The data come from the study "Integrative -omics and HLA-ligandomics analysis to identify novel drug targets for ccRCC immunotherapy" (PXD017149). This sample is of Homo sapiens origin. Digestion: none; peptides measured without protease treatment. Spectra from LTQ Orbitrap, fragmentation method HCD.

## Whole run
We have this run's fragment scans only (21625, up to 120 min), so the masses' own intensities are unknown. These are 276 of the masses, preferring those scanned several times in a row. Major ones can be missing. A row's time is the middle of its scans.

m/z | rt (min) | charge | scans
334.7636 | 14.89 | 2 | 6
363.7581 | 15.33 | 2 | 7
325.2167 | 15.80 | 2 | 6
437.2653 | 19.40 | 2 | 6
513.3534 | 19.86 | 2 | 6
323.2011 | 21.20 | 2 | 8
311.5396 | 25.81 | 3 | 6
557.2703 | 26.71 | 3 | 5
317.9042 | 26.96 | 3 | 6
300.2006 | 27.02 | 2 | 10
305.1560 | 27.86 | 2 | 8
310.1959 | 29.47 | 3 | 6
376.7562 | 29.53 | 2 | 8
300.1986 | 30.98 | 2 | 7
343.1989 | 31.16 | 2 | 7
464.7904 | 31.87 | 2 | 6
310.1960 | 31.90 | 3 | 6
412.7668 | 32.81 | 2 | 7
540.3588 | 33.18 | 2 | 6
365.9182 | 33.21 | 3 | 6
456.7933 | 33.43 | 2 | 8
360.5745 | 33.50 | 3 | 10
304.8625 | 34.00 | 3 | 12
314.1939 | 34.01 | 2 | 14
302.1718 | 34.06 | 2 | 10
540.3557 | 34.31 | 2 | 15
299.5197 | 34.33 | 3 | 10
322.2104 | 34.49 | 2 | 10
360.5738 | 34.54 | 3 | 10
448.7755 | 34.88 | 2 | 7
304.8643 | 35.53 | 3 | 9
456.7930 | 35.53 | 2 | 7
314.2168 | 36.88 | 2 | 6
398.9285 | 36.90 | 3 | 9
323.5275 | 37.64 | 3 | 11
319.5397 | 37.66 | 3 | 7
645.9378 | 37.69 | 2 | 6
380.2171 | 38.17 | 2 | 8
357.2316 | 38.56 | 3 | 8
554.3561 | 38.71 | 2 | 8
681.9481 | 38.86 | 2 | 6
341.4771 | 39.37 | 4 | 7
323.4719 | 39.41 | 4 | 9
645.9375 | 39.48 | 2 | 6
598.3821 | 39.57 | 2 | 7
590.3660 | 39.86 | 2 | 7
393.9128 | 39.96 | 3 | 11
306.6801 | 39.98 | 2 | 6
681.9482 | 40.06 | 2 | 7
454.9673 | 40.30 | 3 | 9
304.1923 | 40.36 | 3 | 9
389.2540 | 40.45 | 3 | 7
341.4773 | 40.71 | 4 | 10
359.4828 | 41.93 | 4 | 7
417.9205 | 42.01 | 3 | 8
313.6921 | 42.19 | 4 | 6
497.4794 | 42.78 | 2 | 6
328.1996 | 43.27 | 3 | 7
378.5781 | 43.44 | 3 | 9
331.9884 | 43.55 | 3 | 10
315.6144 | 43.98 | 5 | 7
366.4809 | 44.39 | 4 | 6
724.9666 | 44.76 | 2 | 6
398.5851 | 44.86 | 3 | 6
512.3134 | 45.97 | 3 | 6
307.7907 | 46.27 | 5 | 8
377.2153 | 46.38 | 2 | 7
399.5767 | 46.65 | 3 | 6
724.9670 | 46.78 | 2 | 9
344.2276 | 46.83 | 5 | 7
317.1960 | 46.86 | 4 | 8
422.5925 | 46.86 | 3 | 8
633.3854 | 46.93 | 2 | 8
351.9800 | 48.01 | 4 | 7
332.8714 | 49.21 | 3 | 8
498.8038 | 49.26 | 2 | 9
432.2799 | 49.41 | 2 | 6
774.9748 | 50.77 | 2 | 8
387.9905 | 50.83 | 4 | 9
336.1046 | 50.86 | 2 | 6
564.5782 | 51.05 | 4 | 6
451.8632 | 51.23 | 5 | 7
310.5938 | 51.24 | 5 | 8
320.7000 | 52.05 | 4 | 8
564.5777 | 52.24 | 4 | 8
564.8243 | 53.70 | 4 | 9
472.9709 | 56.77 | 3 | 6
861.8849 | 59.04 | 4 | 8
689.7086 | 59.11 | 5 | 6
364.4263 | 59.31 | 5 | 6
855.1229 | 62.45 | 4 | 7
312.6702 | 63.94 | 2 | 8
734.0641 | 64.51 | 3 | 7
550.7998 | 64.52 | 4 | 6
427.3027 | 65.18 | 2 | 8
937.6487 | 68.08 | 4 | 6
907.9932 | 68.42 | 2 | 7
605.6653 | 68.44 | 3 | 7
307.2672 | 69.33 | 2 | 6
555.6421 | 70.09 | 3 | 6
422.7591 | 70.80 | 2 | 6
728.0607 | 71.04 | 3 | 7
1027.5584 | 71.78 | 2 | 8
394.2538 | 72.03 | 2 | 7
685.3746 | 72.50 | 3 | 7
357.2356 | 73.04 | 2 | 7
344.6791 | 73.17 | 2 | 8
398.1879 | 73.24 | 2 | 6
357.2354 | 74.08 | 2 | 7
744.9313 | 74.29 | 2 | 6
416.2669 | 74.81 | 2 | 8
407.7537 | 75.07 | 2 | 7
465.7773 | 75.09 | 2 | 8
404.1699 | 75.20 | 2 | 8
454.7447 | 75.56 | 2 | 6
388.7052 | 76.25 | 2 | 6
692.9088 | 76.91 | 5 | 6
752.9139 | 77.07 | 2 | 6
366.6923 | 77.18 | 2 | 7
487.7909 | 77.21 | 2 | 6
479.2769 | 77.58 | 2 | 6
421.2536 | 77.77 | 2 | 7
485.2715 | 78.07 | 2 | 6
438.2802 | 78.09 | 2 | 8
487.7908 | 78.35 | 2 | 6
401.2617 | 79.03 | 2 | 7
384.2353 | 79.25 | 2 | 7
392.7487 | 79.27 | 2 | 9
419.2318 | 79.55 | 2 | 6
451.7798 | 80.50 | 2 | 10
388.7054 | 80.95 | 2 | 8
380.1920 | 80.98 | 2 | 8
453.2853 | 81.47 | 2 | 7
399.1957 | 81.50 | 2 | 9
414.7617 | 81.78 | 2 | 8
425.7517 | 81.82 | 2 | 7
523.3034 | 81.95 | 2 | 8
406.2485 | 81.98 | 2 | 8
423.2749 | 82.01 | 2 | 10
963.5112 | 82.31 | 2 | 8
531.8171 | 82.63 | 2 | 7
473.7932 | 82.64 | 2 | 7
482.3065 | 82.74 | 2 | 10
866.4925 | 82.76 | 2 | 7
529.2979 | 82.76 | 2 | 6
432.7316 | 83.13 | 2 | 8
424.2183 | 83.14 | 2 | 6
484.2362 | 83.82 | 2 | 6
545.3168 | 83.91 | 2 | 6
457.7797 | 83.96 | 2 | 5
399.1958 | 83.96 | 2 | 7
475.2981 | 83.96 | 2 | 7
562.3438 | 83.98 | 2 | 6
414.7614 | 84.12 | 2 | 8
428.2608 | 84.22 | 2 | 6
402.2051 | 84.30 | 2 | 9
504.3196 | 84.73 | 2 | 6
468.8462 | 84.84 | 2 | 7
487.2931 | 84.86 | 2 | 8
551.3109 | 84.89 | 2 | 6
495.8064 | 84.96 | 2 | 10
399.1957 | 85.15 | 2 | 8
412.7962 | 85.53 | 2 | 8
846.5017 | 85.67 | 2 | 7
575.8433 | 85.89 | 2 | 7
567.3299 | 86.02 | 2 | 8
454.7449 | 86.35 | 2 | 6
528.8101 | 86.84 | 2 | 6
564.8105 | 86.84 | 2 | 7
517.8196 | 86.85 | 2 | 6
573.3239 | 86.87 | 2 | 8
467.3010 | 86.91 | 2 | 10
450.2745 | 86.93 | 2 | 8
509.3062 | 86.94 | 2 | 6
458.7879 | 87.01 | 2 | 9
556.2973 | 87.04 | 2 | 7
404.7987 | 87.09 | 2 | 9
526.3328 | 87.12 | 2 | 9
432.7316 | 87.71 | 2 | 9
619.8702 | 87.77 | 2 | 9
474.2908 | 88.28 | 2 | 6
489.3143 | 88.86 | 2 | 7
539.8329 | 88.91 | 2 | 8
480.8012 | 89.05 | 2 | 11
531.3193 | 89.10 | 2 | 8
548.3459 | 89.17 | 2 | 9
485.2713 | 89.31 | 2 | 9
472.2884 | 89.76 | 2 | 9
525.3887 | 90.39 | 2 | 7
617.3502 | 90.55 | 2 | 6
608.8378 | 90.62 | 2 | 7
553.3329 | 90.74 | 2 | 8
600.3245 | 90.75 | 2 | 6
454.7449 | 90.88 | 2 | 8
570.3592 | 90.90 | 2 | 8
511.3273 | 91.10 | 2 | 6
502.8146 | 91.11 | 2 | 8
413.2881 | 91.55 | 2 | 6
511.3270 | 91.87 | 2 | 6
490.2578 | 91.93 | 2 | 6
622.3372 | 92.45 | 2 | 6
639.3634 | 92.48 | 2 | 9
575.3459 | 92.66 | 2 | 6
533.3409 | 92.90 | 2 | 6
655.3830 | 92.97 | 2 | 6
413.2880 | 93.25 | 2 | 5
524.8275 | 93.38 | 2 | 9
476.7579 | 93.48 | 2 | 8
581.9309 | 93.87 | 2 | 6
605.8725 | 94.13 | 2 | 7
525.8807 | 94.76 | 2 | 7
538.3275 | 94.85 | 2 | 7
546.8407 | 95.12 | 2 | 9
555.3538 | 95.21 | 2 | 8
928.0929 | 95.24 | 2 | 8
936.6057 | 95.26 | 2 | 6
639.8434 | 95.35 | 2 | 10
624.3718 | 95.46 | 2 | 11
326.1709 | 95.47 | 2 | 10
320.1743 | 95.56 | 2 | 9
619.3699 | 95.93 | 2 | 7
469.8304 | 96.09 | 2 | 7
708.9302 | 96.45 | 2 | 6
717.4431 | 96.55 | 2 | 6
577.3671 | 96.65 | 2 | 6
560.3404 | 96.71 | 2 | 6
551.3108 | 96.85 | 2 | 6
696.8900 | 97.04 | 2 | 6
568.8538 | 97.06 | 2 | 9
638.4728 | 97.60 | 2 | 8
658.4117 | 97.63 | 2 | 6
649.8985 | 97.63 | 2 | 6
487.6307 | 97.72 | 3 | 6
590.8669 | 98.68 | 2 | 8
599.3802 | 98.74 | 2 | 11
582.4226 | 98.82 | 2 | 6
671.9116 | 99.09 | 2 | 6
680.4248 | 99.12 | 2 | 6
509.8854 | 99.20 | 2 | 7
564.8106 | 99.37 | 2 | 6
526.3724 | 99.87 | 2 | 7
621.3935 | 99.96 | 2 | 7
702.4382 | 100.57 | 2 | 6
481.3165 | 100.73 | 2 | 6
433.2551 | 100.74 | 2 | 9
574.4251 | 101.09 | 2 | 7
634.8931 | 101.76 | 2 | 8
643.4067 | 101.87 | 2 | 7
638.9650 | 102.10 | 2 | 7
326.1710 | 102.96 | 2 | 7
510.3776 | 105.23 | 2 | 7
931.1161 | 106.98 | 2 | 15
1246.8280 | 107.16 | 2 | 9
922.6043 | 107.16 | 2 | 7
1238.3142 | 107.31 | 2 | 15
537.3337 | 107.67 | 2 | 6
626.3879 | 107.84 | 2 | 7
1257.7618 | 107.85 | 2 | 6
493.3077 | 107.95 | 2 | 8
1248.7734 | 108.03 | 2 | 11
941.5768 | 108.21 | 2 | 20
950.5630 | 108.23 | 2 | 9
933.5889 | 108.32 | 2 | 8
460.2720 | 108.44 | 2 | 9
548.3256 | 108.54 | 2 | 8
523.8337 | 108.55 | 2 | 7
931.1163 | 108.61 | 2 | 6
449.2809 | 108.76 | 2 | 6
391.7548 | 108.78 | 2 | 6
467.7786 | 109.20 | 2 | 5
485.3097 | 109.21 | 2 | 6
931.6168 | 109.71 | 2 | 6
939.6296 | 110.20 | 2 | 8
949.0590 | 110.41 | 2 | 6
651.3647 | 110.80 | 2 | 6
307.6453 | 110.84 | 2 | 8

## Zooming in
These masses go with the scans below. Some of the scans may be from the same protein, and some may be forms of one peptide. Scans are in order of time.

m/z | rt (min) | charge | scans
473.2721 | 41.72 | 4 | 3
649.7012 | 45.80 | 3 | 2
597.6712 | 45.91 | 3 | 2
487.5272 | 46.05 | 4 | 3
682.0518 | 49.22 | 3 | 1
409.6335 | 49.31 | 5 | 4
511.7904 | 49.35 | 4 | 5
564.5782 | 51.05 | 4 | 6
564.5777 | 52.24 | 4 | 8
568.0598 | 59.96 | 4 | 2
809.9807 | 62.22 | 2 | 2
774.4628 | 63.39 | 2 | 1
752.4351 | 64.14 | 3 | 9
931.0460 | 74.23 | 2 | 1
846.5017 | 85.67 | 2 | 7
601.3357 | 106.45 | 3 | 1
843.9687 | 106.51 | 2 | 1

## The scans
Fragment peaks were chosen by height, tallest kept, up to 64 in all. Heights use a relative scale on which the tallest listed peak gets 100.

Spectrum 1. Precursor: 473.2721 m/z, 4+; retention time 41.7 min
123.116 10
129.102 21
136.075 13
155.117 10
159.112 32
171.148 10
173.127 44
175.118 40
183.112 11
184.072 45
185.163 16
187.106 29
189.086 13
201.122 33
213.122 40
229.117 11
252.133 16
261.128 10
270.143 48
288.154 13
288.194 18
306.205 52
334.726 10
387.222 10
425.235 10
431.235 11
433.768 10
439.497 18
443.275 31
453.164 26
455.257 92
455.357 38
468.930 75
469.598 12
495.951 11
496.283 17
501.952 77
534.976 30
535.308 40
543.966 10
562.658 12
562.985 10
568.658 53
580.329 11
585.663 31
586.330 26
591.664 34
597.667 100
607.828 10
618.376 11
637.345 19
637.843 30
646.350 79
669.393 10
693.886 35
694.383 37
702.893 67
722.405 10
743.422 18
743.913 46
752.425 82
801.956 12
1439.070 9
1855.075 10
Proposed peptide: VSTVVLGAYDLRRRER - 0.99
Protein: Azurocidin (AZU1, P20160)
Assignments: 136.075 -> immonium Y | 159.112 -> a2 | 173.127 -> int TV-CO | 175.118 -> y1 | 183.112 -> int TV-H2O | 187.106 -> b2 | 189.086 -> int ST | 201.122 -> int TV | 229.117 -> int DL | 270.143 -> b3-H2O | 288.154 -> b3 | 387.222 -> b4 | 431.235 -> y10^3 | 443.275 -> y6^2 | 468.930 -> y11^3 | 501.952 -> y12^3 | 534.976 -> y13^3 | 535.308 -> y13^3 isotope | 568.658 -> y14^3 | 597.667 -> y15^3 | 637.345 -> y10-H2O^2 | 646.350 -> y10^2 | 693.886 -> y11-H2O^2 | 694.383 -> y11-NH3^2 | 702.893 -> y11^2 | 743.422 -> y12-H2O^2 | 743.913 -> y12-NH3^2 | 752.425 -> y12^2 | 801.956 -> y13^2

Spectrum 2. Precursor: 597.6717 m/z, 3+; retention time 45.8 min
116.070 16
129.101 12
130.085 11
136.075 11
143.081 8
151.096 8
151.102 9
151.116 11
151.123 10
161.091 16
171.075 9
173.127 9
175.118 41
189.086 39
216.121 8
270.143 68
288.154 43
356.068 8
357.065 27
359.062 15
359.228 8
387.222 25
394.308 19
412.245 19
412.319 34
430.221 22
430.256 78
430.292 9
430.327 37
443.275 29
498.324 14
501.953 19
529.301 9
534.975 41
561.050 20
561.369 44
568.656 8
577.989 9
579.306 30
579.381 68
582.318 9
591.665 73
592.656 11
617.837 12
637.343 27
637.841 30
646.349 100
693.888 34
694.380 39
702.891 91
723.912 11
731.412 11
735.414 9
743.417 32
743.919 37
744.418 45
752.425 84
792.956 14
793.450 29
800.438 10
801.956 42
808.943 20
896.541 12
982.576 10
Compared with scan 1, this peptide measures about 99.07 Da lighter. Shared peaks include that scan's y6^2, y10^2, y11^2, y12^2, y12^3, y13^2, y13^3 and y14^3. Moved by the same mass: scan 1's b3 to 189.086 (b2 here), b4 to 288.154 (b3 here).
Proposed peptide: STVVLGAYDLRRRER - 0.99
Protein: Azurocidin (AZU1, P20160)
Assignments: 136.075 -> immonium Y | 161.091 -> a2 | 171.075 -> b2-H2O | 175.118 -> y1 | 189.086 -> b2 | 270.143 -> b3-H2O | 288.154 -> b3 | 359.228 -> a4 | 387.222 -> b4 | 443.275 -> y6^2 | 501.953 -> y12^3 | 534.975 -> y13^3 | 568.656 -> y14^3 | 582.318 -> y8^2 | 591.665 -> parent-H2O^3 | 617.837 -> y9^2 | 637.343 -> y10-H2O^2 | 637.841 -> y10-NH3^2 | 646.349 -> y10^2 | 693.888 -> y11-H2O^2 | 694.380 -> y11-NH3^2 | 702.891 -> y11^2 | 735.414 -> b13-H2O^2 | 743.417 -> y12-H2O^2 | 743.919 -> y12-NH3^2 | 744.418 -> b13^2 | 752.425 -> y12^2 | 792.956 -> y13-H2O^2 | 793.450 -> y13-NH3^2 | 801.956 -> y13^2 | 808.943 -> b14^2

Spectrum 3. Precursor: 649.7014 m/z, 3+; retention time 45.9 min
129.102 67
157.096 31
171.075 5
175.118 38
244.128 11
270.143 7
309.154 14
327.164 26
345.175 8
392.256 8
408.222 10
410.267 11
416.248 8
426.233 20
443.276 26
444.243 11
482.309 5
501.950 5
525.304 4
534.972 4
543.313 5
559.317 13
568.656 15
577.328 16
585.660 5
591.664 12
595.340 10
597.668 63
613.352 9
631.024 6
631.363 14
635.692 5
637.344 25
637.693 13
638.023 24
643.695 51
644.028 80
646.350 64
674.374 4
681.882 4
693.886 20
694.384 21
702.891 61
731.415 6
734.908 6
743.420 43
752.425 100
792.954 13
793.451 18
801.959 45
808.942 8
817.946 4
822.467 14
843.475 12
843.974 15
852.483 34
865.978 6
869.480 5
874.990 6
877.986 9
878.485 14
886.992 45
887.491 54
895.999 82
Compared with scan 1, the neutral mass is about 57.02 Da heavier. The peaks in common include scan 1's y1, y6^2, y10^2, y11^2, y12^2, y13^2, y14^3 and y15^3. Moved by the same mass: scan 1's b2 to 244.128 (b3 here), b3 to 345.175 (b4 here), b4 to 444.243 (b5 here).
Proposed peptide: GVSTVVLGAYDLRRRER - 0.99
Protein: Azurocidin (AZU1, P20160)
Assignments: 129.102 -> a2 | 157.096 -> b2 | 175.118 -> y1 | 244.128 -> b3 | 327.164 -> b4-H2O | 345.175 -> b4 | 416.248 -> a5 | 426.233 -> b5-H2O | 443.276 -> y6^2 | 444.243 -> b5 | 525.304 -> b6-H2O | 543.313 -> b6 | 568.656 -> y14^3 | 597.668 -> y15^3 | 637.344 -> y10-H2O^2 | 643.695 -> parent-H2O^3 | 644.028 -> parent-NH3^3 | 646.350 -> y10^2 | 693.886 -> y11-H2O^2 | 694.384 -> y11-NH3^2 | 702.891 -> y11^2 | 743.420 -> y12-H2O^2 | 752.425 -> y12^2 | 792.954 -> y13-H2O^2 | 793.451 -> y13-NH3^2 | 801.959 -> y13^2 | 822.467 -> b15^2 | 843.475 -> y14-H2O^2 | 843.974 -> y14-NH3^2 | 852.483 -> y14^2 | 877.986 -> b16-H2O^2 | 878.485 -> b16-H2O^2 isotope | 886.992 -> b16^2 | 887.491 -> y15-NH3^2 | 895.999 -> y15^2

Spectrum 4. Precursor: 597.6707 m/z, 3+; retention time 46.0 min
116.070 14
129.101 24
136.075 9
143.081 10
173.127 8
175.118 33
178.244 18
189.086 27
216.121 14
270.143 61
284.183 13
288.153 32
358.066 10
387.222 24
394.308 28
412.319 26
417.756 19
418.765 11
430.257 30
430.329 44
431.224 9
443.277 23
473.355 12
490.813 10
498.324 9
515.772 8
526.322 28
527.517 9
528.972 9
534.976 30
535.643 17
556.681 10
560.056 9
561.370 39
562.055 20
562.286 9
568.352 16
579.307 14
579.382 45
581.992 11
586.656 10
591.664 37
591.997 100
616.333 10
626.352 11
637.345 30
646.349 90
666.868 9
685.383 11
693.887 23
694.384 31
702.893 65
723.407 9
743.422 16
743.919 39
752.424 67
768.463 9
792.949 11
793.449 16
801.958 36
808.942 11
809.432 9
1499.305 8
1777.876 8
The same precursor as scan 2 and at about the same time. Recurring here: that scan's b14^2, y1, y6^2, y10^2, y11^2, y12^2, y13^2 and y13^3.
Proposed peptide: STVVLGAYDLRRRER - 0.90
Protein: Azurocidin (AZU1, P20160)
Assignments: 136.075 -> immonium Y | 175.118 -> y1 | 189.086 -> b2 | 270.143 -> b3-H2O | 288.153 -> b3 | 387.222 -> b4 | 443.277 -> y6^2 | 534.976 -> y13^3 | 591.664 -> parent-H2O^3 | 591.997 -> parent-NH3^3 | 637.345 -> y10-H2O^2 | 646.349 -> y10^2 | 693.887 -> y11-H2O^2 | 694.384 -> y11-NH3^2 | 702.893 -> y11^2 | 743.422 -> y12-H2O^2 | 752.424 -> y12^2 | 792.949 -> y13-H2O^2 | 793.449 -> y13-NH3^2 | 801.958 -> y13^2 | 808.942 -> b14^2 | 809.432 -> b14^2 isotope

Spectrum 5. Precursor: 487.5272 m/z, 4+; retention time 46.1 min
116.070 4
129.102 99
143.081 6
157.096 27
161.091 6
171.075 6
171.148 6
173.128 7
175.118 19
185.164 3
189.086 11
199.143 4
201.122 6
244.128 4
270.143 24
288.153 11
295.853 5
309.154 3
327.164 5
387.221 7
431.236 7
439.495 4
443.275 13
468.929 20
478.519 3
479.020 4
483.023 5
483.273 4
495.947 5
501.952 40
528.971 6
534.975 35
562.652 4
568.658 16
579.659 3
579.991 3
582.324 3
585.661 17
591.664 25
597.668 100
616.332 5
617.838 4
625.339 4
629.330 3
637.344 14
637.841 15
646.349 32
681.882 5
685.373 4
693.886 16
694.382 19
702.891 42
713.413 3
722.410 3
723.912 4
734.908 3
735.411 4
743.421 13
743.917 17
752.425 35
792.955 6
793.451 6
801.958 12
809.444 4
Same neutral mass as scan 3, in a different charge state and at about the same time. Recurring here: that scan's y1, y6^2, y10^2, y11^2, y12^2, y13^2, y14^3 and y15^3.
Proposed peptide: GVSTVVLGAYDLRRRER - 0.99
Protein: Azurocidin (AZU1, P20160)
Assignments: 129.102 -> a2 | 157.096 -> b2 | 161.091 -> int ST-CO | 171.075 -> int ST-H2O | 171.148 -> int VV-CO | 173.128 -> int TV-CO | 175.118 -> y1 | 189.086 -> int ST | 199.143 -> int VV | 201.122 -> int TV | 244.128 -> b3 | 270.143 -> int VST-H2O | 288.153 -> int VST | 295.853 -> y6^3 | 327.164 -> b4-H2O | 387.221 -> int VSTV | 431.236 -> y10^3 | 443.275 -> y6^2 | 468.929 -> y11^3 | 483.023 -> parent-H2O^4 | 483.273 -> parent-NH3^4 | 501.952 -> y12^3 | 534.975 -> y13^3 | 568.658 -> y14^3 | 582.324 -> y8^2 | 591.664 -> b16^3 | 597.668 -> y15^3 | 617.838 -> y9^2 | 637.344 -> y10-H2O^2 | 637.841 -> y10-NH3^2 | 646.349 -> y10^2 | 693.886 -> y11-H2O^2 | 694.382 -> y11-NH3^2 | 702.891 -> y11^2 | 713.413 -> b8 | 735.411 -> b14-H2O^2 | 743.421 -> y12-H2O^2 | 743.917 -> y12-NH3^2 | 752.425 -> y12^2 | 792.955 -> y13-H2O^2 | 793.451 -> y13-NH3^2 | 801.958 -> y13^2

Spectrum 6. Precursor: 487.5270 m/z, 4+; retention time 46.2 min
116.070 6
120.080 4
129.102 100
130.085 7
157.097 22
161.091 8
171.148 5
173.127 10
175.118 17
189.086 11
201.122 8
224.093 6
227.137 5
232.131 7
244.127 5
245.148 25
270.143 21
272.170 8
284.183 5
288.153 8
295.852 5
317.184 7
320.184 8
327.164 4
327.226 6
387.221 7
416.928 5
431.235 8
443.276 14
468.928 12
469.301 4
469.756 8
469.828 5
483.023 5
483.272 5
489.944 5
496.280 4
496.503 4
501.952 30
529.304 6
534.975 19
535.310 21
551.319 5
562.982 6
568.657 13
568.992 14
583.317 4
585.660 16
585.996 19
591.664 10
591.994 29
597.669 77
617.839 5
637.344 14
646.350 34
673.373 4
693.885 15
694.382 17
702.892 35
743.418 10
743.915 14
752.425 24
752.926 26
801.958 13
The same precursor as scan 5 and at about the same time. The peaks in common include that scan's y11^2, y11^3, y12^2, y12^3, y13^2, y13^3, y14^3 and y15^3.
Proposed peptide: GVSTVVLGAYDLRRRER - 0.99
Protein: Azurocidin (AZU1, P20160)
Assignments: 129.102 -> a2 | 157.097 -> b2 | 161.091 -> int ST-CO | 173.127 -> int TV-CO | 175.118 -> y1 | 189.086 -> int ST | 201.122 -> int TV | 244.127 -> b3 | 270.143 -> int VST-H2O | 288.153 -> int VST | 295.852 -> y6^3 | 327.164 -> b4-H2O | 387.221 -> int VSTV | 431.235 -> y10^3 | 443.276 -> y6^2 | 468.928 -> y11^3 | 469.301 -> int RRR | 483.023 -> parent-H2O^4 | 483.272 -> parent-NH3^4 | 501.952 -> y12^3 | 534.975 -> y13^3 | 535.310 -> y13^3 isotope | 568.657 -> y14^3 | 568.992 -> y14^3 isotope | 591.664 -> b16^3 | 597.669 -> y15^3 | 617.839 -> y9^2 | 637.344 -> y10-H2O^2 | 646.350 -> y10^2 | 693.885 -> y11-H2O^2 | 694.382 -> y11-NH3^2 | 702.892 -> y11^2 | 743.418 -> y12-H2O^2 | 743.915 -> y12-NH3^2 | 752.425 -> y12^2 | 752.926 -> y12^2 isotope | 801.958 -> y13^2

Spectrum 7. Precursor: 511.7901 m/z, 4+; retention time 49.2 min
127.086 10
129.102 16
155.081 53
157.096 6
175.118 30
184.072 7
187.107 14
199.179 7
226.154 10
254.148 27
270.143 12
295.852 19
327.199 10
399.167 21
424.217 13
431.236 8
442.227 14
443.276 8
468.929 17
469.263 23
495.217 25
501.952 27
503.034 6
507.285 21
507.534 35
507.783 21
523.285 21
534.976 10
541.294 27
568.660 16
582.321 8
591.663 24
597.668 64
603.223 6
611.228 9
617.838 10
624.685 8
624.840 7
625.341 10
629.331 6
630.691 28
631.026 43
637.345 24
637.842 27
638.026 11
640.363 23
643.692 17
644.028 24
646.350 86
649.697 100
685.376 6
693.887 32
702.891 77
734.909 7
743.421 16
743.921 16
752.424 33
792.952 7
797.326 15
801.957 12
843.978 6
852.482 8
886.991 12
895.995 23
Against scan 3, the neutral mass is about 97.05 Da heavier. Shared peaks include scan 3's y10^2, y11^2, y12^2, y13^2, y14^2, y14^3, y15^2 and y15^3. Moved by the same mass: scan 3's b2 to 254.148 (b3 here), b4 to 442.227 (b5 here), b5 to 541.294 (b6 here), b6 to 640.363 (b7 here).
Proposed peptide: PGVSTVVLGAYDLRRRER - 0.99
Protein: Azurocidin (AZU1, P20160)
Assignments: 127.086 -> a2 | 129.102 -> int GV-CO | 155.081 -> b2 | 157.096 -> int GV | 175.118 -> y1 | 187.107 -> int VS | 226.154 -> a3 | 254.148 -> b3 | 295.852 -> y6^3 | 424.217 -> b5-H2O | 431.236 -> y10^3 | 442.227 -> b5 | 443.276 -> y6^2 | 468.929 -> y11^3 | 469.263 -> y11^3 isotope | 501.952 -> y12^3 | 507.285 -> parent-H2O^4 | 507.534 -> parent-NH3^4 | 507.783 -> parent-NH3^4 isotope | 523.285 -> b6-H2O | 534.976 -> y13^3 | 541.294 -> b6 | 568.660 -> y14^3 | 582.321 -> y8^2 | 597.668 -> y15^3 | 617.838 -> y9^2 | 630.691 -> y16^3 | 631.026 -> y16^3 isotope | 637.345 -> y10-H2O^2 | 637.842 -> y10-NH3^2 | 640.363 -> b7 | 646.350 -> y10^2 | 649.697 -> y17^3 | 693.887 -> y11-H2O^2 | 702.891 -> y11^2 | 743.421 -> y12-H2O^2 | 743.921 -> y12-H2O^2 isotope | 752.424 -> y12^2 | 801.957 -> y13^2 | 852.482 -> y14^2 | 886.991 -> y15-H2O^2 | 895.995 -> y15^2

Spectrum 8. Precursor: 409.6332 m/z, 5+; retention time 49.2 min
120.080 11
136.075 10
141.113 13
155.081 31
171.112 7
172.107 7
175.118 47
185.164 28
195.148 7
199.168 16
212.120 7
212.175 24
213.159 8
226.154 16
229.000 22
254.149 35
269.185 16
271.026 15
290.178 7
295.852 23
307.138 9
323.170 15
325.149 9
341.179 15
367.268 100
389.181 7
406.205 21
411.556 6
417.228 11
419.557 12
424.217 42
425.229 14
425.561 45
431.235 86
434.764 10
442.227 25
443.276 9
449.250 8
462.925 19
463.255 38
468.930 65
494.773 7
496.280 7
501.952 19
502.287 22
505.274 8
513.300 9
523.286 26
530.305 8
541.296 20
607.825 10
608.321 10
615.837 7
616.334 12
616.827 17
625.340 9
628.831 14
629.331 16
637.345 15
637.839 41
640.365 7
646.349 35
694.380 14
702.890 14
The same neutral mass as scan 7, at another charge and at about the same time. Recurring here: scan 7's y1, y6^2, y6^3, y10^2, y10^3, y11^2, y11^3 and y12^3.
Proposed peptide: PGVSTVVLGAYDLRRRER - 0.99
Protein: Azurocidin (AZU1, P20160)
Assignments: 136.075 -> immonium Y | 155.081 -> b2 | 171.112 -> int LG | 175.118 -> y1 | 185.164 -> int VL-CO | 213.159 -> int VL | 226.154 -> a3 | 254.149 -> b3 | 295.852 -> y6^3 | 323.170 -> b4-H2O | 341.179 -> b4 | 424.217 -> b5-H2O | 431.235 -> y10^3 | 434.764 -> y6-NH3^2 | 442.227 -> b5 | 443.276 -> y6^2 | 468.930 -> y11^3 | 501.952 -> y12^3 | 502.287 -> y12^3 isotope | 513.300 -> a6 | 523.286 -> b6-H2O | 541.296 -> b6 | 637.345 -> y10-H2O^2 | 637.839 -> y10-NH3^2 | 640.365 -> b7 | 646.349 -> y10^2 | 694.380 -> y11-NH3^2 | 702.890 -> y11^2

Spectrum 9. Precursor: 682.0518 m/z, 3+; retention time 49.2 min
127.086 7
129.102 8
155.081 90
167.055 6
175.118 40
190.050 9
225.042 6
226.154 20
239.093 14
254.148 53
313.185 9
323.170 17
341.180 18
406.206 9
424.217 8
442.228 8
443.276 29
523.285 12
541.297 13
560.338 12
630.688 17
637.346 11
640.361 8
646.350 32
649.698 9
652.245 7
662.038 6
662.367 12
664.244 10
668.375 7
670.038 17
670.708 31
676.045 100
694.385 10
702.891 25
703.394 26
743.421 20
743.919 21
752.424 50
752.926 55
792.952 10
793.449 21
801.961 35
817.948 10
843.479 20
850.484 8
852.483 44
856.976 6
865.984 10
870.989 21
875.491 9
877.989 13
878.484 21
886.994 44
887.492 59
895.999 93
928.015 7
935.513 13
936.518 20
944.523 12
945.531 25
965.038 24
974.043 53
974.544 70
Same neutral mass as scan 7, at another charge and at about the same time. Recurring here: that scan's y10^2, y11^2, y12^2, y13^2, y14^2, y15^2, y16^3 and y17^3.
Proposed peptide: PGVSTVVLGAYDLRRRER - 0.99
Protein: Azurocidin (AZU1, P20160)
Assignments: 127.086 -> a2 | 155.081 -> b2 | 175.118 -> y1 | 226.154 -> a3 | 254.148 -> b3 | 313.185 -> a4 | 323.170 -> b4-H2O | 341.180 -> b4 | 424.217 -> b5-H2O | 442.228 -> b5 | 443.276 -> y6^2 | 523.285 -> b6-H2O | 541.297 -> b6 | 630.688 -> y16^3 | 637.346 -> y10-H2O^2 | 640.361 -> b7 | 646.350 -> y10^2 | 649.698 -> y17^3 | 676.045 -> parent-H2O^3 | 694.385 -> y11-NH3^2 | 702.891 -> y11^2 | 703.394 -> y11^2 isotope | 743.421 -> y12-H2O^2 | 743.919 -> y12-NH3^2 | 752.424 -> y12^2 | 752.926 -> y12^2 isotope | 793.449 -> y13-NH3^2 | 801.961 -> y13^2 | 843.479 -> y14-H2O^2 | 852.483 -> y14^2 | 870.989 -> b16^2 | 886.994 -> y15-H2O^2 | 887.492 -> y15-NH3^2 | 895.999 -> y15^2 | 935.513 -> b17^2 | 945.531 -> y16^2 | 965.038 -> y17-H2O^2 | 974.043 -> y17^2 | 974.544 -> y17^2 isotope

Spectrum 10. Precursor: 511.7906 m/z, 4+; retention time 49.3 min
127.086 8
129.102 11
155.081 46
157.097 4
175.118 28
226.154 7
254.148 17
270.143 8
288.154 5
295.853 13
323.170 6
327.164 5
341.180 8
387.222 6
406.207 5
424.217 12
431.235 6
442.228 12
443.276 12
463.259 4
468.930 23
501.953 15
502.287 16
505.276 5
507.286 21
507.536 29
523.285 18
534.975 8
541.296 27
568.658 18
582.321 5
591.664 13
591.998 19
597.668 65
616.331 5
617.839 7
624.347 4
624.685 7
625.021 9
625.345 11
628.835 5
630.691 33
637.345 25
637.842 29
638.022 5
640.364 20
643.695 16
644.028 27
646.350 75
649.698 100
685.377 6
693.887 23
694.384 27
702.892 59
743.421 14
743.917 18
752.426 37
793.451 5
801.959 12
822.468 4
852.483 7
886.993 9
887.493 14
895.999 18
Same neutral mass as scan 9, at another charge and at about the same time. The peaks in common include that scan's y10^2, y11^2, y12^2, y13^2, y14^2, y15^2, y16^3 and y17^3.
Proposed peptide: PGVSTVVLGAYDLRRRER - 0.99
Protein: Azurocidin (AZU1, P20160)
Assignments: 127.086 -> a2 | 129.102 -> int GV-CO | 155.081 -> b2 | 157.097 -> int GV | 175.118 -> y1 | 226.154 -> a3 | 254.148 -> b3 | 270.143 -> int VST-H2O | 288.154 -> int VST | 295.853 -> y6^3 | 323.170 -> b4-H2O | 341.180 -> b4 | 387.222 -> int VSTV | 424.217 -> b5-H2O | 431.235 -> y10^3 | 442.228 -> b5 | 443.276 -> y6^2 | 468.930 -> y11^3 | 501.953 -> y12^3 | 502.287 -> y12^3 isotope | 507.286 -> parent-H2O^4 | 507.536 -> parent-NH3^4 | 523.285 -> b6-H2O | 534.975 -> y13^3 | 541.296 -> b6 | 568.658 -> y14^3 | 582.321 -> y8^2 | 597.668 -> y15^3 | 617.839 -> y9^2 | 630.691 -> y16^3 | 637.345 -> y10-H2O^2 | 637.842 -> y10-NH3^2 | 640.364 -> b7 | 646.350 -> y10^2 | 649.698 -> y17^3 | 693.887 -> y11-H2O^2 | 694.384 -> y11-NH3^2 | 702.892 -> y11^2 | 743.421 -> y12-H2O^2 | 743.917 -> y12-NH3^2 | 752.426 -> y12^2 | 793.451 -> y13-NH3^2 | 801.959 -> y13^2 | 852.483 -> y14^2 | 886.993 -> y15-H2O^2 | 887.493 -> y15-NH3^2 | 895.999 -> y15^2

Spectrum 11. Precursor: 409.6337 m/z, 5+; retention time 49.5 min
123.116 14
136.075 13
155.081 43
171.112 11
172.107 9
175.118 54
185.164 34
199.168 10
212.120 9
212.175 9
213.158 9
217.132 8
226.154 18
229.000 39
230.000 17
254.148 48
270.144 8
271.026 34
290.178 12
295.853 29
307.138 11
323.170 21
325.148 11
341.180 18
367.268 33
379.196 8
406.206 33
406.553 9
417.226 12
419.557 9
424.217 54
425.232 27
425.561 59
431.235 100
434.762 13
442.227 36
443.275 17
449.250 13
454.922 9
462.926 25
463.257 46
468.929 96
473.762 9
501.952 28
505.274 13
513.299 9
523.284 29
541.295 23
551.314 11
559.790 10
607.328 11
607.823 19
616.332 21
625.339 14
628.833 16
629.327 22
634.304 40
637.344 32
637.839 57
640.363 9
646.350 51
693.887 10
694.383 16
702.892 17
Same neutral mass as scan 7, at another charge and at about the same time. The peaks in common include that scan's y1, y6^2, y6^3, y10^2, y10^3, y11^2, y11^3 and y12^3.
Proposed peptide: PGVSTVVLGAYDLRRRER - 0.99
Protein: Azurocidin (AZU1, P20160)
Assignments: 136.075 -> immonium Y | 155.081 -> b2 | 171.112 -> int LG | 175.118 -> y1 | 185.164 -> int VL-CO | 213.158 -> int VL | 226.154 -> a3 | 254.148 -> b3 | 295.853 -> y6^3 | 323.170 -> b4-H2O | 341.180 -> b4 | 424.217 -> b5-H2O | 431.235 -> y10^3 | 434.762 -> y6-NH3^2 | 442.227 -> b5 | 443.275 -> y6^2 | 468.929 -> y11^3 | 501.952 -> y12^3 | 513.299 -> a6 | 523.284 -> b6-H2O | 541.295 -> b6 | 637.344 -> y10-H2O^2 | 637.839 -> y10-NH3^2 | 640.363 -> b7 | 646.350 -> y10^2 | 693.887 -> y11-H2O^2 | 694.383 -> y11-NH3^2 | 702.892 -> y11^2

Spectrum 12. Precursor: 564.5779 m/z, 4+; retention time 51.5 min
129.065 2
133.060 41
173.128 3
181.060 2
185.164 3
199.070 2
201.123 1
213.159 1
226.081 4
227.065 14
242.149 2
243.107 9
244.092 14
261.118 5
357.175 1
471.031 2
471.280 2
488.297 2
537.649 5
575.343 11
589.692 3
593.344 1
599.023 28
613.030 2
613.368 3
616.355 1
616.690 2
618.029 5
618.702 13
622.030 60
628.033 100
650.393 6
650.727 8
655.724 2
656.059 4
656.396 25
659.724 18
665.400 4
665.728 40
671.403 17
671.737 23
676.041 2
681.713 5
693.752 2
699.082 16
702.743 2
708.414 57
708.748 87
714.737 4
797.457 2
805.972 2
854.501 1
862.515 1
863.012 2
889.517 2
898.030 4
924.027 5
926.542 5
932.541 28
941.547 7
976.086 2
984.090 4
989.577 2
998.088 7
Proposed peptide: IVGGRKARPRQFPFLASIQN - 0.90
Protein: Azurocidin (AZU1, P20160)
Assignments: 133.060 -> y1 | 173.128 -> int SI-CO | 185.164 -> a2 | 201.123 -> int SI | 213.159 -> b2 | 242.149 -> int IQ | 243.107 -> y2-H2O | 244.092 -> y2-NH3 | 261.118 -> y2 | 357.175 -> y3-NH3 | 537.649 -> b14^3 | 575.343 -> b15^3 | 599.023 -> b16^3 | 628.033 -> b17^3 | 665.400 -> b7-NH3 | 665.728 -> b18^3 | 681.713 -> y18^3 | 708.414 -> b19^3 | 708.748 -> b19^3 isotope | 714.737 -> y19^3 | 797.457 -> b14-NH3^2 | 805.972 -> b14^2 | 862.515 -> b15^2 | 863.012 -> b15^2 isotope | 889.517 -> b16-NH3^2 | 898.030 -> b16^2 | 932.541 -> b17-H2O^2 | 941.547 -> b17^2 | 989.577 -> b18-NH3^2 | 998.088 -> b18^2

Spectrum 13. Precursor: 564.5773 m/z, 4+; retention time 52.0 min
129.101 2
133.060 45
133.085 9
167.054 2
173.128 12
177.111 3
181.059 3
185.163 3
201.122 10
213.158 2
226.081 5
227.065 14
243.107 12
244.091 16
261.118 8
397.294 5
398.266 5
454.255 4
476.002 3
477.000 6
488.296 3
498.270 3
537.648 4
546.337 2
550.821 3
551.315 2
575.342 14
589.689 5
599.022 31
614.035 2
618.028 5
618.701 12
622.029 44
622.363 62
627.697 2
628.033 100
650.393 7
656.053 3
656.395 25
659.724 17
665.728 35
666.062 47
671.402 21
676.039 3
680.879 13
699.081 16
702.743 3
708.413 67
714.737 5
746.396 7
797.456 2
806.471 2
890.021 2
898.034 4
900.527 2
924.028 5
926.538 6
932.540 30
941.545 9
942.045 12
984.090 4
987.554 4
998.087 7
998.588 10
The same precursor as scan 12. Shared peaks include that scan's b17^2, b17^3, b18^2, b18^3, b19^3, y1, y2 and y19^3.
Proposed peptide: IVGGRKARPRQFPFLASIQN - 0.90
Protein: Azurocidin (AZU1, P20160)
Assignments: 133.060 -> y1 | 173.128 -> int SI-CO | 185.163 -> a2 | 201.122 -> int SI | 213.158 -> b2 | 243.107 -> y2-H2O | 244.091 -> y2-NH3 | 261.118 -> y2 | 537.648 -> b14^3 | 575.342 -> b15^3 | 599.022 -> b16^3 | 628.033 -> b17^3 | 665.728 -> b18^3 | 666.062 -> b18^3 isotope | 708.413 -> b19^3 | 714.737 -> y19^3 | 797.456 -> b14-NH3^2 | 898.034 -> b16^2 | 932.540 -> b17-H2O^2 | 941.545 -> b17^2 | 942.045 -> b17^2 isotope | 998.087 -> b18^2 | 998.588 -> b18^2 isotope

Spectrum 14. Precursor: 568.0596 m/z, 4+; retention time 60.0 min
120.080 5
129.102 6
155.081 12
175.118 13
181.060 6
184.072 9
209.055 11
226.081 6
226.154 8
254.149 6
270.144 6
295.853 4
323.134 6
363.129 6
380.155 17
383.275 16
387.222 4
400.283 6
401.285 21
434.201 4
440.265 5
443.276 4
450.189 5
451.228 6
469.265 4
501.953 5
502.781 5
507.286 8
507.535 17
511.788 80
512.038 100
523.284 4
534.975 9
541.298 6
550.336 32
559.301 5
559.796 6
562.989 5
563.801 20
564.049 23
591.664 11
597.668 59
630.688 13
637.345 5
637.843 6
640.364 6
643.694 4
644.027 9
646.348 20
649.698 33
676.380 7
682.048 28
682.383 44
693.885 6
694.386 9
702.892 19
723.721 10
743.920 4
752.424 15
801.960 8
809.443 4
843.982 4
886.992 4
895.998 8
Against scan 9, this peptide measures about 225.08 Da heavier. The peaks in common include that scan's y6^2, y10^2, y11^2, y12^2, y13^2, y15^2, y16^3 and y17^3. Moved by the same mass: that scan's b2 to 380.155 (b4 here).
Proposed peptide: [Gln->pyro-Glu]-QNPGVSTVVLGAYDLRRRER - 0.99
Protein: Azurocidin (AZU1, P20160)
Assignments: 155.081 -> int PG | 175.118 -> y1 | 209.055 -> b2-NH3 | 226.081 -> b2 | 254.149 -> int PGV | 295.853 -> y6^3 | 323.134 -> b3 | 363.129 -> b4-NH3 | 380.155 -> b4 | 387.222 -> int VSTV | 443.276 -> y6^2 | 501.953 -> y12^3 | 511.788 -> y18^4 | 512.038 -> y18^4 isotope | 534.975 -> y13^3 | 541.298 -> int PGVSTV | 563.801 -> parent-NH3^4 | 564.049 -> parent-NH3^4 isotope | 597.668 -> y15^3 | 630.688 -> y16^3 | 637.345 -> y10-H2O^2 | 637.843 -> y10-H2O^2 isotope | 646.348 -> y10^2 | 649.698 -> y17^3 | 682.048 -> y18^3 | 682.383 -> y18^3 isotope | 693.885 -> y11-H2O^2 | 694.386 -> y11-H2O^2 isotope | 702.892 -> y11^2 | 752.424 -> y12^2 | 801.960 -> y13^2 | 886.992 -> y15-H2O^2 | 895.998 -> y15^2

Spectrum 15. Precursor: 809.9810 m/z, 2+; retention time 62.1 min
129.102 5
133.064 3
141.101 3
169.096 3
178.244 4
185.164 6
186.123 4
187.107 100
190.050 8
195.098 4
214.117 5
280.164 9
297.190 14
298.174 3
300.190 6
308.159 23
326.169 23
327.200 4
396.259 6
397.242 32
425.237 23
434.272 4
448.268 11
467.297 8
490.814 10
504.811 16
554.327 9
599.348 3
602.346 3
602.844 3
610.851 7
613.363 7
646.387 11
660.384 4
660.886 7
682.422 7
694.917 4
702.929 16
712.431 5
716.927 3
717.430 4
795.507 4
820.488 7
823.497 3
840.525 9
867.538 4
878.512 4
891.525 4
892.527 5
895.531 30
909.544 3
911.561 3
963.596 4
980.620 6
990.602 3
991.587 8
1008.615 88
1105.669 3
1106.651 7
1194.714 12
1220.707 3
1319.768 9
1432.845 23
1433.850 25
Proposed peptide: [Gln->pyro-Glu]-QTLVPAKVASKNVIPA - 0.99
Protein: Prosaposin (PSAP, P07602)
Assignments: 169.096 -> y2-H2O | 186.123 -> int NV-CO | 187.107 -> y2 | 214.117 -> int NV | 297.190 -> int PAK | 298.174 -> a3 | 300.190 -> y3 | 308.159 -> b3-H2O | 326.169 -> b3 | 327.200 -> int NVI | 396.259 -> int VPAK | 397.242 -> a4 | 425.237 -> b4 | 467.297 -> int PAKVA | 504.811 -> y10-H2O^2 | 554.327 -> int PAKVAS | 610.851 -> b12^2 | 660.384 -> b13^2 | 660.886 -> b13^2 isotope | 716.927 -> b14^2 | 717.430 -> b14^2 isotope | 820.488 -> b8 | 891.525 -> b9 | 892.527 -> b9 isotope | 1008.615 -> y10-H2O | 1106.651 -> b11 | 1194.714 -> y12 | 1319.768 -> b13 | 1432.845 -> b14 | 1433.850 -> b14 isotope

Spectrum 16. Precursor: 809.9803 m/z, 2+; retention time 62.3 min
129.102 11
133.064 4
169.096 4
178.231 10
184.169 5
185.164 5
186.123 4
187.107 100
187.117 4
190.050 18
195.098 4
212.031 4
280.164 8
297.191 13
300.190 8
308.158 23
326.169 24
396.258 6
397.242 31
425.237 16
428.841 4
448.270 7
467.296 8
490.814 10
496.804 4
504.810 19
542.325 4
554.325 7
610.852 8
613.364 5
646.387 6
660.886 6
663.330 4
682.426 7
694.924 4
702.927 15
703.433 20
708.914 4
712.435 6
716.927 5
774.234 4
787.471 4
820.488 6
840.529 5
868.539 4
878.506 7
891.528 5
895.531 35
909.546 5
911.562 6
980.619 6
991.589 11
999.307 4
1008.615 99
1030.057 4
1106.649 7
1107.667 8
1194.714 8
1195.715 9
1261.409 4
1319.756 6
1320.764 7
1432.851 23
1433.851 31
Same precursor as scan 15 and at about the same time. The peaks in common include that scan's b11, b12^2, b13, b14, b14^2, y2, y3 and y12.
Proposed peptide: [Gln->pyro-Glu]-QTLVPAKVASKNVIPA - 0.99
Protein: Prosaposin (PSAP, P07602)
Assignments: 169.096 -> y2-H2O | 187.107 -> y2 | 297.191 -> int PAK | 300.190 -> y3 | 308.158 -> b3-H2O | 326.169 -> b3 | 396.258 -> int VPAK | 397.242 -> a4 | 425.237 -> b4 | 467.296 -> int PAKVA | 504.810 -> y10-H2O^2 | 554.325 -> int PAKVAS | 610.852 -> b12^2 | 694.924 -> y14-H2O^2 | 716.927 -> b14^2 | 820.488 -> b8 | 891.528 -> b9 | 1008.615 -> y10-H2O | 1106.649 -> b11 | 1107.667 -> b11 isotope | 1194.714 -> y12 | 1195.715 -> y12 isotope | 1319.756 -> b13 | 1320.764 -> b13 isotope | 1432.851 -> b14 | 1433.851 -> b14 isotope

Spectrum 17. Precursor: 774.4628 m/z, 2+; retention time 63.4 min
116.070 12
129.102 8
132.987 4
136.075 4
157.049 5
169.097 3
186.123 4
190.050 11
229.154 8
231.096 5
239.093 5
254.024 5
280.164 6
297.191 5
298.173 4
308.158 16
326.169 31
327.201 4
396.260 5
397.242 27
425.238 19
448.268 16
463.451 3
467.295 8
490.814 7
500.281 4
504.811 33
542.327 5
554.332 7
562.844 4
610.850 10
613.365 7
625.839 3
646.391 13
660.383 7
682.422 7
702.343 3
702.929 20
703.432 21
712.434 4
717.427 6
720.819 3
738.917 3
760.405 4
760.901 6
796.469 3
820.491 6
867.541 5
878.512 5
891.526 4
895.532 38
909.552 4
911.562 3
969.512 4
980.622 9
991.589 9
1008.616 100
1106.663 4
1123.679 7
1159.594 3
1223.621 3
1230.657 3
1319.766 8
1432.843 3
Compared with scan 16, the neutral mass is about 71.04 Da lighter. The peaks in common include scan 16's b3, b4, b8, b9, b11, b12^2, b13 and b14. Shifted by that mass: that scan's y2 to 116.070 (y1 here), y3 to 229.154 (y2 here), y12 to 1123.679 (y11 here).
Proposed peptide: [Gln->pyro-Glu]-QTLVPAKVASKNVIP - 0.99
Protein: Prosaposin (PSAP, P07602)
Assignments: 116.070 -> y1 | 169.097 -> int PA | 229.154 -> y2 | 297.191 -> int PAK | 298.173 -> a3 | 308.158 -> b3-H2O | 326.169 -> b3 | 327.201 -> int NVI | 396.260 -> int VPAK | 397.242 -> a4 | 425.238 -> b4 | 467.295 -> int PAKVA | 504.811 -> y10-H2O^2 | 554.332 -> int PAKVAS | 610.850 -> b12^2 | 660.383 -> b13^2 | 820.491 -> b8 | 891.526 -> b9 | 1008.616 -> y10-H2O | 1106.663 -> b11 | 1123.679 -> y11 | 1319.766 -> b13 | 1432.843 -> b14

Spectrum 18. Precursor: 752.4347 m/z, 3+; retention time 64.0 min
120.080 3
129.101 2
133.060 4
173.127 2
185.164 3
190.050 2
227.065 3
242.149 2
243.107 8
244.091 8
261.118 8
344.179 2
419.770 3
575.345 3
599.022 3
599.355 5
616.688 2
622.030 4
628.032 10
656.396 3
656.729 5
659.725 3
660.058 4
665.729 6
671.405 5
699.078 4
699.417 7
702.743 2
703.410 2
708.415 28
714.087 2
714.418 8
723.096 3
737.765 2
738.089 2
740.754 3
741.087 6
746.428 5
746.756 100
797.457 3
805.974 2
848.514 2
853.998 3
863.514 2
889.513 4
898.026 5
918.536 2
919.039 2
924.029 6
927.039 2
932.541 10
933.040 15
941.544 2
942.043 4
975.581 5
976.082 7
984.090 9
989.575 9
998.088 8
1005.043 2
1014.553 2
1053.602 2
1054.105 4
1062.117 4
Same neutral mass as scan 12, at another charge, but 12 min later. The peaks in common include scan 12's b14^2, b16^2, b17^2, b18^2, y1 and y2.
Proposed peptide: IVGGRKARPRQFPFLASIQN - 0.90
Protein: Azurocidin (AZU1, P20160)
Assignments: 120.080 -> immonium F | 133.060 -> y1 | 185.164 -> a2 | 242.149 -> int IQ | 243.107 -> y2-H2O | 244.091 -> y2-NH3 | 261.118 -> y2 | 419.770 -> b8^2 | 746.428 -> parent-H2O^3 | 746.756 -> parent-NH3^3 | 797.457 -> b14-NH3^2 | 805.974 -> b14^2 | 853.998 -> b15-NH3^2 | 898.026 -> b16^2 | 932.541 -> b17-H2O^2 | 933.040 -> b17-NH3^2 | 941.544 -> b17^2 | 942.043 -> b17^2 isotope | 989.575 -> b18-NH3^2 | 998.088 -> b18^2 | 1053.602 -> b19-NH3^2 | 1054.105 -> b19-NH3^2 isotope | 1062.117 -> b19^2

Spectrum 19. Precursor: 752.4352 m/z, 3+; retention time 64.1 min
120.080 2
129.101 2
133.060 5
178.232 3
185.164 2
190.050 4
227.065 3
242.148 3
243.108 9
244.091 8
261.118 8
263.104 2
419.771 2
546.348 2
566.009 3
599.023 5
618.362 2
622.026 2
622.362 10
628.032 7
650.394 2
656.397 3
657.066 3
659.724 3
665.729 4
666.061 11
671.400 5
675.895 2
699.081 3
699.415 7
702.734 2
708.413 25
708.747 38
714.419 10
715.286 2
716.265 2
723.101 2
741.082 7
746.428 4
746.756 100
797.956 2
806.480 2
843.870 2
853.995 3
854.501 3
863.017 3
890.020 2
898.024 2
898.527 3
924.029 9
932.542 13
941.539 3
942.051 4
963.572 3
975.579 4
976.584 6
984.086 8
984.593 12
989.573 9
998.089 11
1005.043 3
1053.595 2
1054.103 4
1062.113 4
Same neutral mass as scan 12, in a different charge state, but 13 min later. Shared peaks include that scan's b16^2, b17^2, b18^2, y1 and y2.
Proposed peptide: IVGGRKARPRQFPFLASIQN - 0.90
Protein: Azurocidin (AZU1, P20160)
Assignments: 120.080 -> immonium F | 133.060 -> y1 | 185.164 -> a2 | 242.148 -> b5^2 | 243.108 -> y2-H2O | 244.091 -> y2-NH3 | 261.118 -> y2 | 419.771 -> b8^2 | 546.348 -> b10^2 | 746.428 -> parent-H2O^3 | 746.756 -> parent-NH3^3 | 853.995 -> b15-NH3^2 | 854.501 -> b15-NH3^2 isotope | 898.024 -> b16^2 | 898.527 -> b16^2 isotope | 932.542 -> b17-H2O^2 | 941.539 -> b17^2 | 942.051 -> b17^2 isotope | 989.573 -> b18-NH3^2 | 998.089 -> b18^2 | 1053.595 -> b19-NH3^2 | 1054.103 -> b19-NH3^2 isotope | 1062.113 -> b19^2

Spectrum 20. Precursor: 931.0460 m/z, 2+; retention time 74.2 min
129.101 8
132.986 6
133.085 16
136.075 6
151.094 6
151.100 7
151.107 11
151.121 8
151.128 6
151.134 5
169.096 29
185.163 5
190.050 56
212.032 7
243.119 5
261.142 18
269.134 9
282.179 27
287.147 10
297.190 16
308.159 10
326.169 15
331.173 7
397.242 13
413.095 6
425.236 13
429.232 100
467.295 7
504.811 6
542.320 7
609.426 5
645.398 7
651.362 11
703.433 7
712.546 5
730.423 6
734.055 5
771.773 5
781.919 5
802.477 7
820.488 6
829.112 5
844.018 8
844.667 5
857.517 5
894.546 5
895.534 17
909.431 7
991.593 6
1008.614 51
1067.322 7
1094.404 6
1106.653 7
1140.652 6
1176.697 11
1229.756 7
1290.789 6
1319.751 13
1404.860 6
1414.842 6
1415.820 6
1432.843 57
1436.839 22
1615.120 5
Relative to scan 15, this peptide measures about 242.13 Da heavier. The peaks in common include scan 15's b3, b4, b8, b11, b13 and b14. Shifted by that mass: scan 15's y2 to 429.232 (y4 here), y3 to 542.320 (y5 here), y12 to 1436.839 (y14 here).
Proposed peptide: [Gln->pyro-Glu]-QTLVPAKVASKNVIPALE - 0.99
Protein: Prosaposin (PSAP, P07602)
Assignments: 169.096 -> int PA | 261.142 -> y2 | 282.179 -> int IPA | 297.190 -> int PAK | 308.159 -> b3-H2O | 326.169 -> b3 | 397.242 -> a4 | 425.236 -> b4 | 429.232 -> y4 | 467.295 -> int PAKVA | 542.320 -> y5 | 802.477 -> b8-H2O | 820.488 -> b8 | 857.517 -> b17^2 | 1106.653 -> b11 | 1140.652 -> y11 | 1319.751 -> b13 | 1404.860 -> a14 | 1414.842 -> b14-H2O | 1415.820 -> b14-NH3 | 1432.843 -> b14 | 1436.839 -> y14

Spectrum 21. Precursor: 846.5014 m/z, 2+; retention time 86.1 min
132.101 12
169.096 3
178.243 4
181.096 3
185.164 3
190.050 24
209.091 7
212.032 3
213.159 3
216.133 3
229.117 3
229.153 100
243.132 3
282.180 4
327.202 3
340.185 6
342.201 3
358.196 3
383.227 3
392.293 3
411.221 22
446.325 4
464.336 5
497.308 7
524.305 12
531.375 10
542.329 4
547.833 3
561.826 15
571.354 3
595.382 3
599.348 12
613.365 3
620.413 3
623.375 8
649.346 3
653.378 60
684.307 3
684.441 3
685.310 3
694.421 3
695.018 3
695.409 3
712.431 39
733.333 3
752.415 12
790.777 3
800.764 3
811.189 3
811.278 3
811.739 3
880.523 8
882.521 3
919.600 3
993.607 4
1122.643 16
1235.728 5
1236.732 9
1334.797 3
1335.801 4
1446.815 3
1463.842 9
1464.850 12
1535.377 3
Proposed peptide: VASKNVIPALELVEPI - 0.99
Protein: Prosaposin (PSAP, P07602)
Assignments: 132.101 -> y1 | 169.096 -> int PA | 185.164 -> int VI-CO | 213.159 -> int VI | 216.133 -> int SK | 229.117 -> int VE | 229.153 -> y2 | 243.132 -> int LE | 282.180 -> int IPA | 327.202 -> int NVI | 340.185 -> y3-H2O | 342.201 -> int ELV | 358.196 -> y3 | 411.221 -> int PALE | 497.308 -> b10^2 | 524.305 -> int PALEL | 561.826 -> b11^2 | 571.354 -> a6 | 599.348 -> b6 | 623.375 -> int PALELV | 684.441 -> a7 | 694.421 -> b7-H2O | 695.409 -> b7-NH3 | 712.431 -> b7 | 880.523 -> b9 | 993.607 -> b10 | 1122.643 -> b11 | 1235.728 -> b12 | 1334.797 -> b13 | 1335.801 -> b13 isotope | 1446.815 -> b14-NH3 | 1463.842 -> b14 | 1464.850 -> b14 isotope

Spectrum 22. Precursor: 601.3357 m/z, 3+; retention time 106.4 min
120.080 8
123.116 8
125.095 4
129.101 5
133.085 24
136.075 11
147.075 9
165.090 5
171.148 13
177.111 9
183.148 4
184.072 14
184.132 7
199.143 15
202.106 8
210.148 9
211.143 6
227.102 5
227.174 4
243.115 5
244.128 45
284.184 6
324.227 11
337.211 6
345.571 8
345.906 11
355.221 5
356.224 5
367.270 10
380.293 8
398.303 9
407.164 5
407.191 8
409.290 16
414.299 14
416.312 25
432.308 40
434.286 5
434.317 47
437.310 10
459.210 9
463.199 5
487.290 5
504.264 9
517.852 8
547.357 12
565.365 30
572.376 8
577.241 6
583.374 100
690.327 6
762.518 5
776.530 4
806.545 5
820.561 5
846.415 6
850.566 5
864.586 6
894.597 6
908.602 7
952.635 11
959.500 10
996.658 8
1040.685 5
Proposed peptide: VVAPFM[Oxidation]ANIPLLLYPQ - 0.90
Protein: Prosaposin (PSAP, P07602)
Assignments: 120.080 -> immonium F | 136.075 -> immonium Y | 147.075 -> y1 | 171.148 -> a2 | 199.143 -> b2 | 227.102 -> y2-NH3 | 244.128 -> y2 | 407.191 -> y3 | 846.415 -> b8 | 959.500 -> b9

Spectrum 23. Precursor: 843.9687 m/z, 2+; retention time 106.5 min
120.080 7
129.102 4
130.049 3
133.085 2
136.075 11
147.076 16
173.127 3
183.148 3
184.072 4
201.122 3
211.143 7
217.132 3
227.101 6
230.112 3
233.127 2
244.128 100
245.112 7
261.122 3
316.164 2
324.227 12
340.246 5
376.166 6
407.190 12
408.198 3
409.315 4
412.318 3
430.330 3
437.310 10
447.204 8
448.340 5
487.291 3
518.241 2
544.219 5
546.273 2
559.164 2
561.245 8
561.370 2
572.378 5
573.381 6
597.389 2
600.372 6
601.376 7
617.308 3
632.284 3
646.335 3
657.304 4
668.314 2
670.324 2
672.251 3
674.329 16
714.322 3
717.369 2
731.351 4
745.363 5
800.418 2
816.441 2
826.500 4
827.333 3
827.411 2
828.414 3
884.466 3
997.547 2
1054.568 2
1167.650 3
Relative to scan 22, the neutral mass is about 115.06 Da lighter. Recurring here: scan 22's y1, y2 and y3. Shifted by that mass: scan 22's b8 to 731.351 (b7 here).
Proposed peptide: VAPFMANIPLLLYPQ - 0.99
Protein: Prosaposin (PSAP, P07602)
Assignments: 120.080 -> immonium F | 130.049 -> y1-NH3 | 136.075 -> immonium Y | 147.076 -> y1 | 183.148 -> int IP-CO | 211.143 -> int IP | 227.101 -> y2-NH3 | 233.127 -> int YP-CO | 244.128 -> y2 | 261.122 -> int YP | 316.164 -> int APF | 324.227 -> int IPL | 376.166 -> int PFM | 407.190 -> y3 | 408.198 -> y3 isotope | 437.310 -> int IPLL | 447.204 -> int APFM | 487.291 -> int LLYP | 546.273 -> b5 | 561.245 -> int PFMAN | 600.372 -> int PLLLY | 617.308 -> b6 | 674.329 -> int PFMANI | 714.322 -> b7-NH3 | 731.351 -> b7 | 827.411 -> b8-NH3 | 1054.568 -> b10 | 1167.650 -> b11

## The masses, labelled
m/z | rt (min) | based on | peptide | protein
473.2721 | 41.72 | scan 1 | VSTVVLGAYDLRRRER | AZU1
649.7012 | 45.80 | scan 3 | GVSTVVLGAYDLRRRER | AZU1
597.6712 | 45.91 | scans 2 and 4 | STVVLGAYDLRRRER | AZU1
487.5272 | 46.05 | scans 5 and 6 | GVSTVVLGAYDLRRRER | AZU1
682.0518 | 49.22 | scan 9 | PGVSTVVLGAYDLRRRER | AZU1
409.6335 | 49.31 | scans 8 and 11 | PGVSTVVLGAYDLRRRER | AZU1
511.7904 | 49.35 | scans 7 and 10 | PGVSTVVLGAYDLRRRER | AZU1
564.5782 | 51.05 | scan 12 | IVGGRKARPRQFPFLASIQN | AZU1
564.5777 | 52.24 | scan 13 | IVGGRKARPRQFPFLASIQN | AZU1
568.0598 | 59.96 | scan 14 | [Gln->pyro-Glu]-QNPGVSTVVLGAYDLRRRER | AZU1
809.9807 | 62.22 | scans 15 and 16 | [Gln->pyro-Glu]-QTLVPAKVASKNVIPA | PSAP
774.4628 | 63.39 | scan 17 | [Gln->pyro-Glu]-QTLVPAKVASKNVIP | PSAP
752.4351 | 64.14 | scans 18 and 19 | IVGGRKARPRQFPFLASIQN | AZU1
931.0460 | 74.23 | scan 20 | [Gln->pyro-Glu]-QTLVPAKVASKNVIPALE | PSAP
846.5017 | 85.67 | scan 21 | VASKNVIPALELVEPI | PSAP
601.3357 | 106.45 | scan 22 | VVAPFM[Oxidation]ANIPLLLYPQ | PSAP
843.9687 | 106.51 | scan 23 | VAPFMANIPLLLYPQ | PSAP

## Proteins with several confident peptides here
- Scans 1, 2, 3, 4, 5, 6, 7, 8, 9, 10, 11, 12, 13, 14, 18 and 19: 6 peptides of Azurocidin (AZU1, P20160). These scans cover residues 27-46 and 72-91 of its 251 residues.
- Scans 15, 16, 17, 20, 21, 22 and 23: 6 peptides of Prosaposin (PSAP, P07602). These scans cover residues 167-182 and 280-302 of its 524 residues.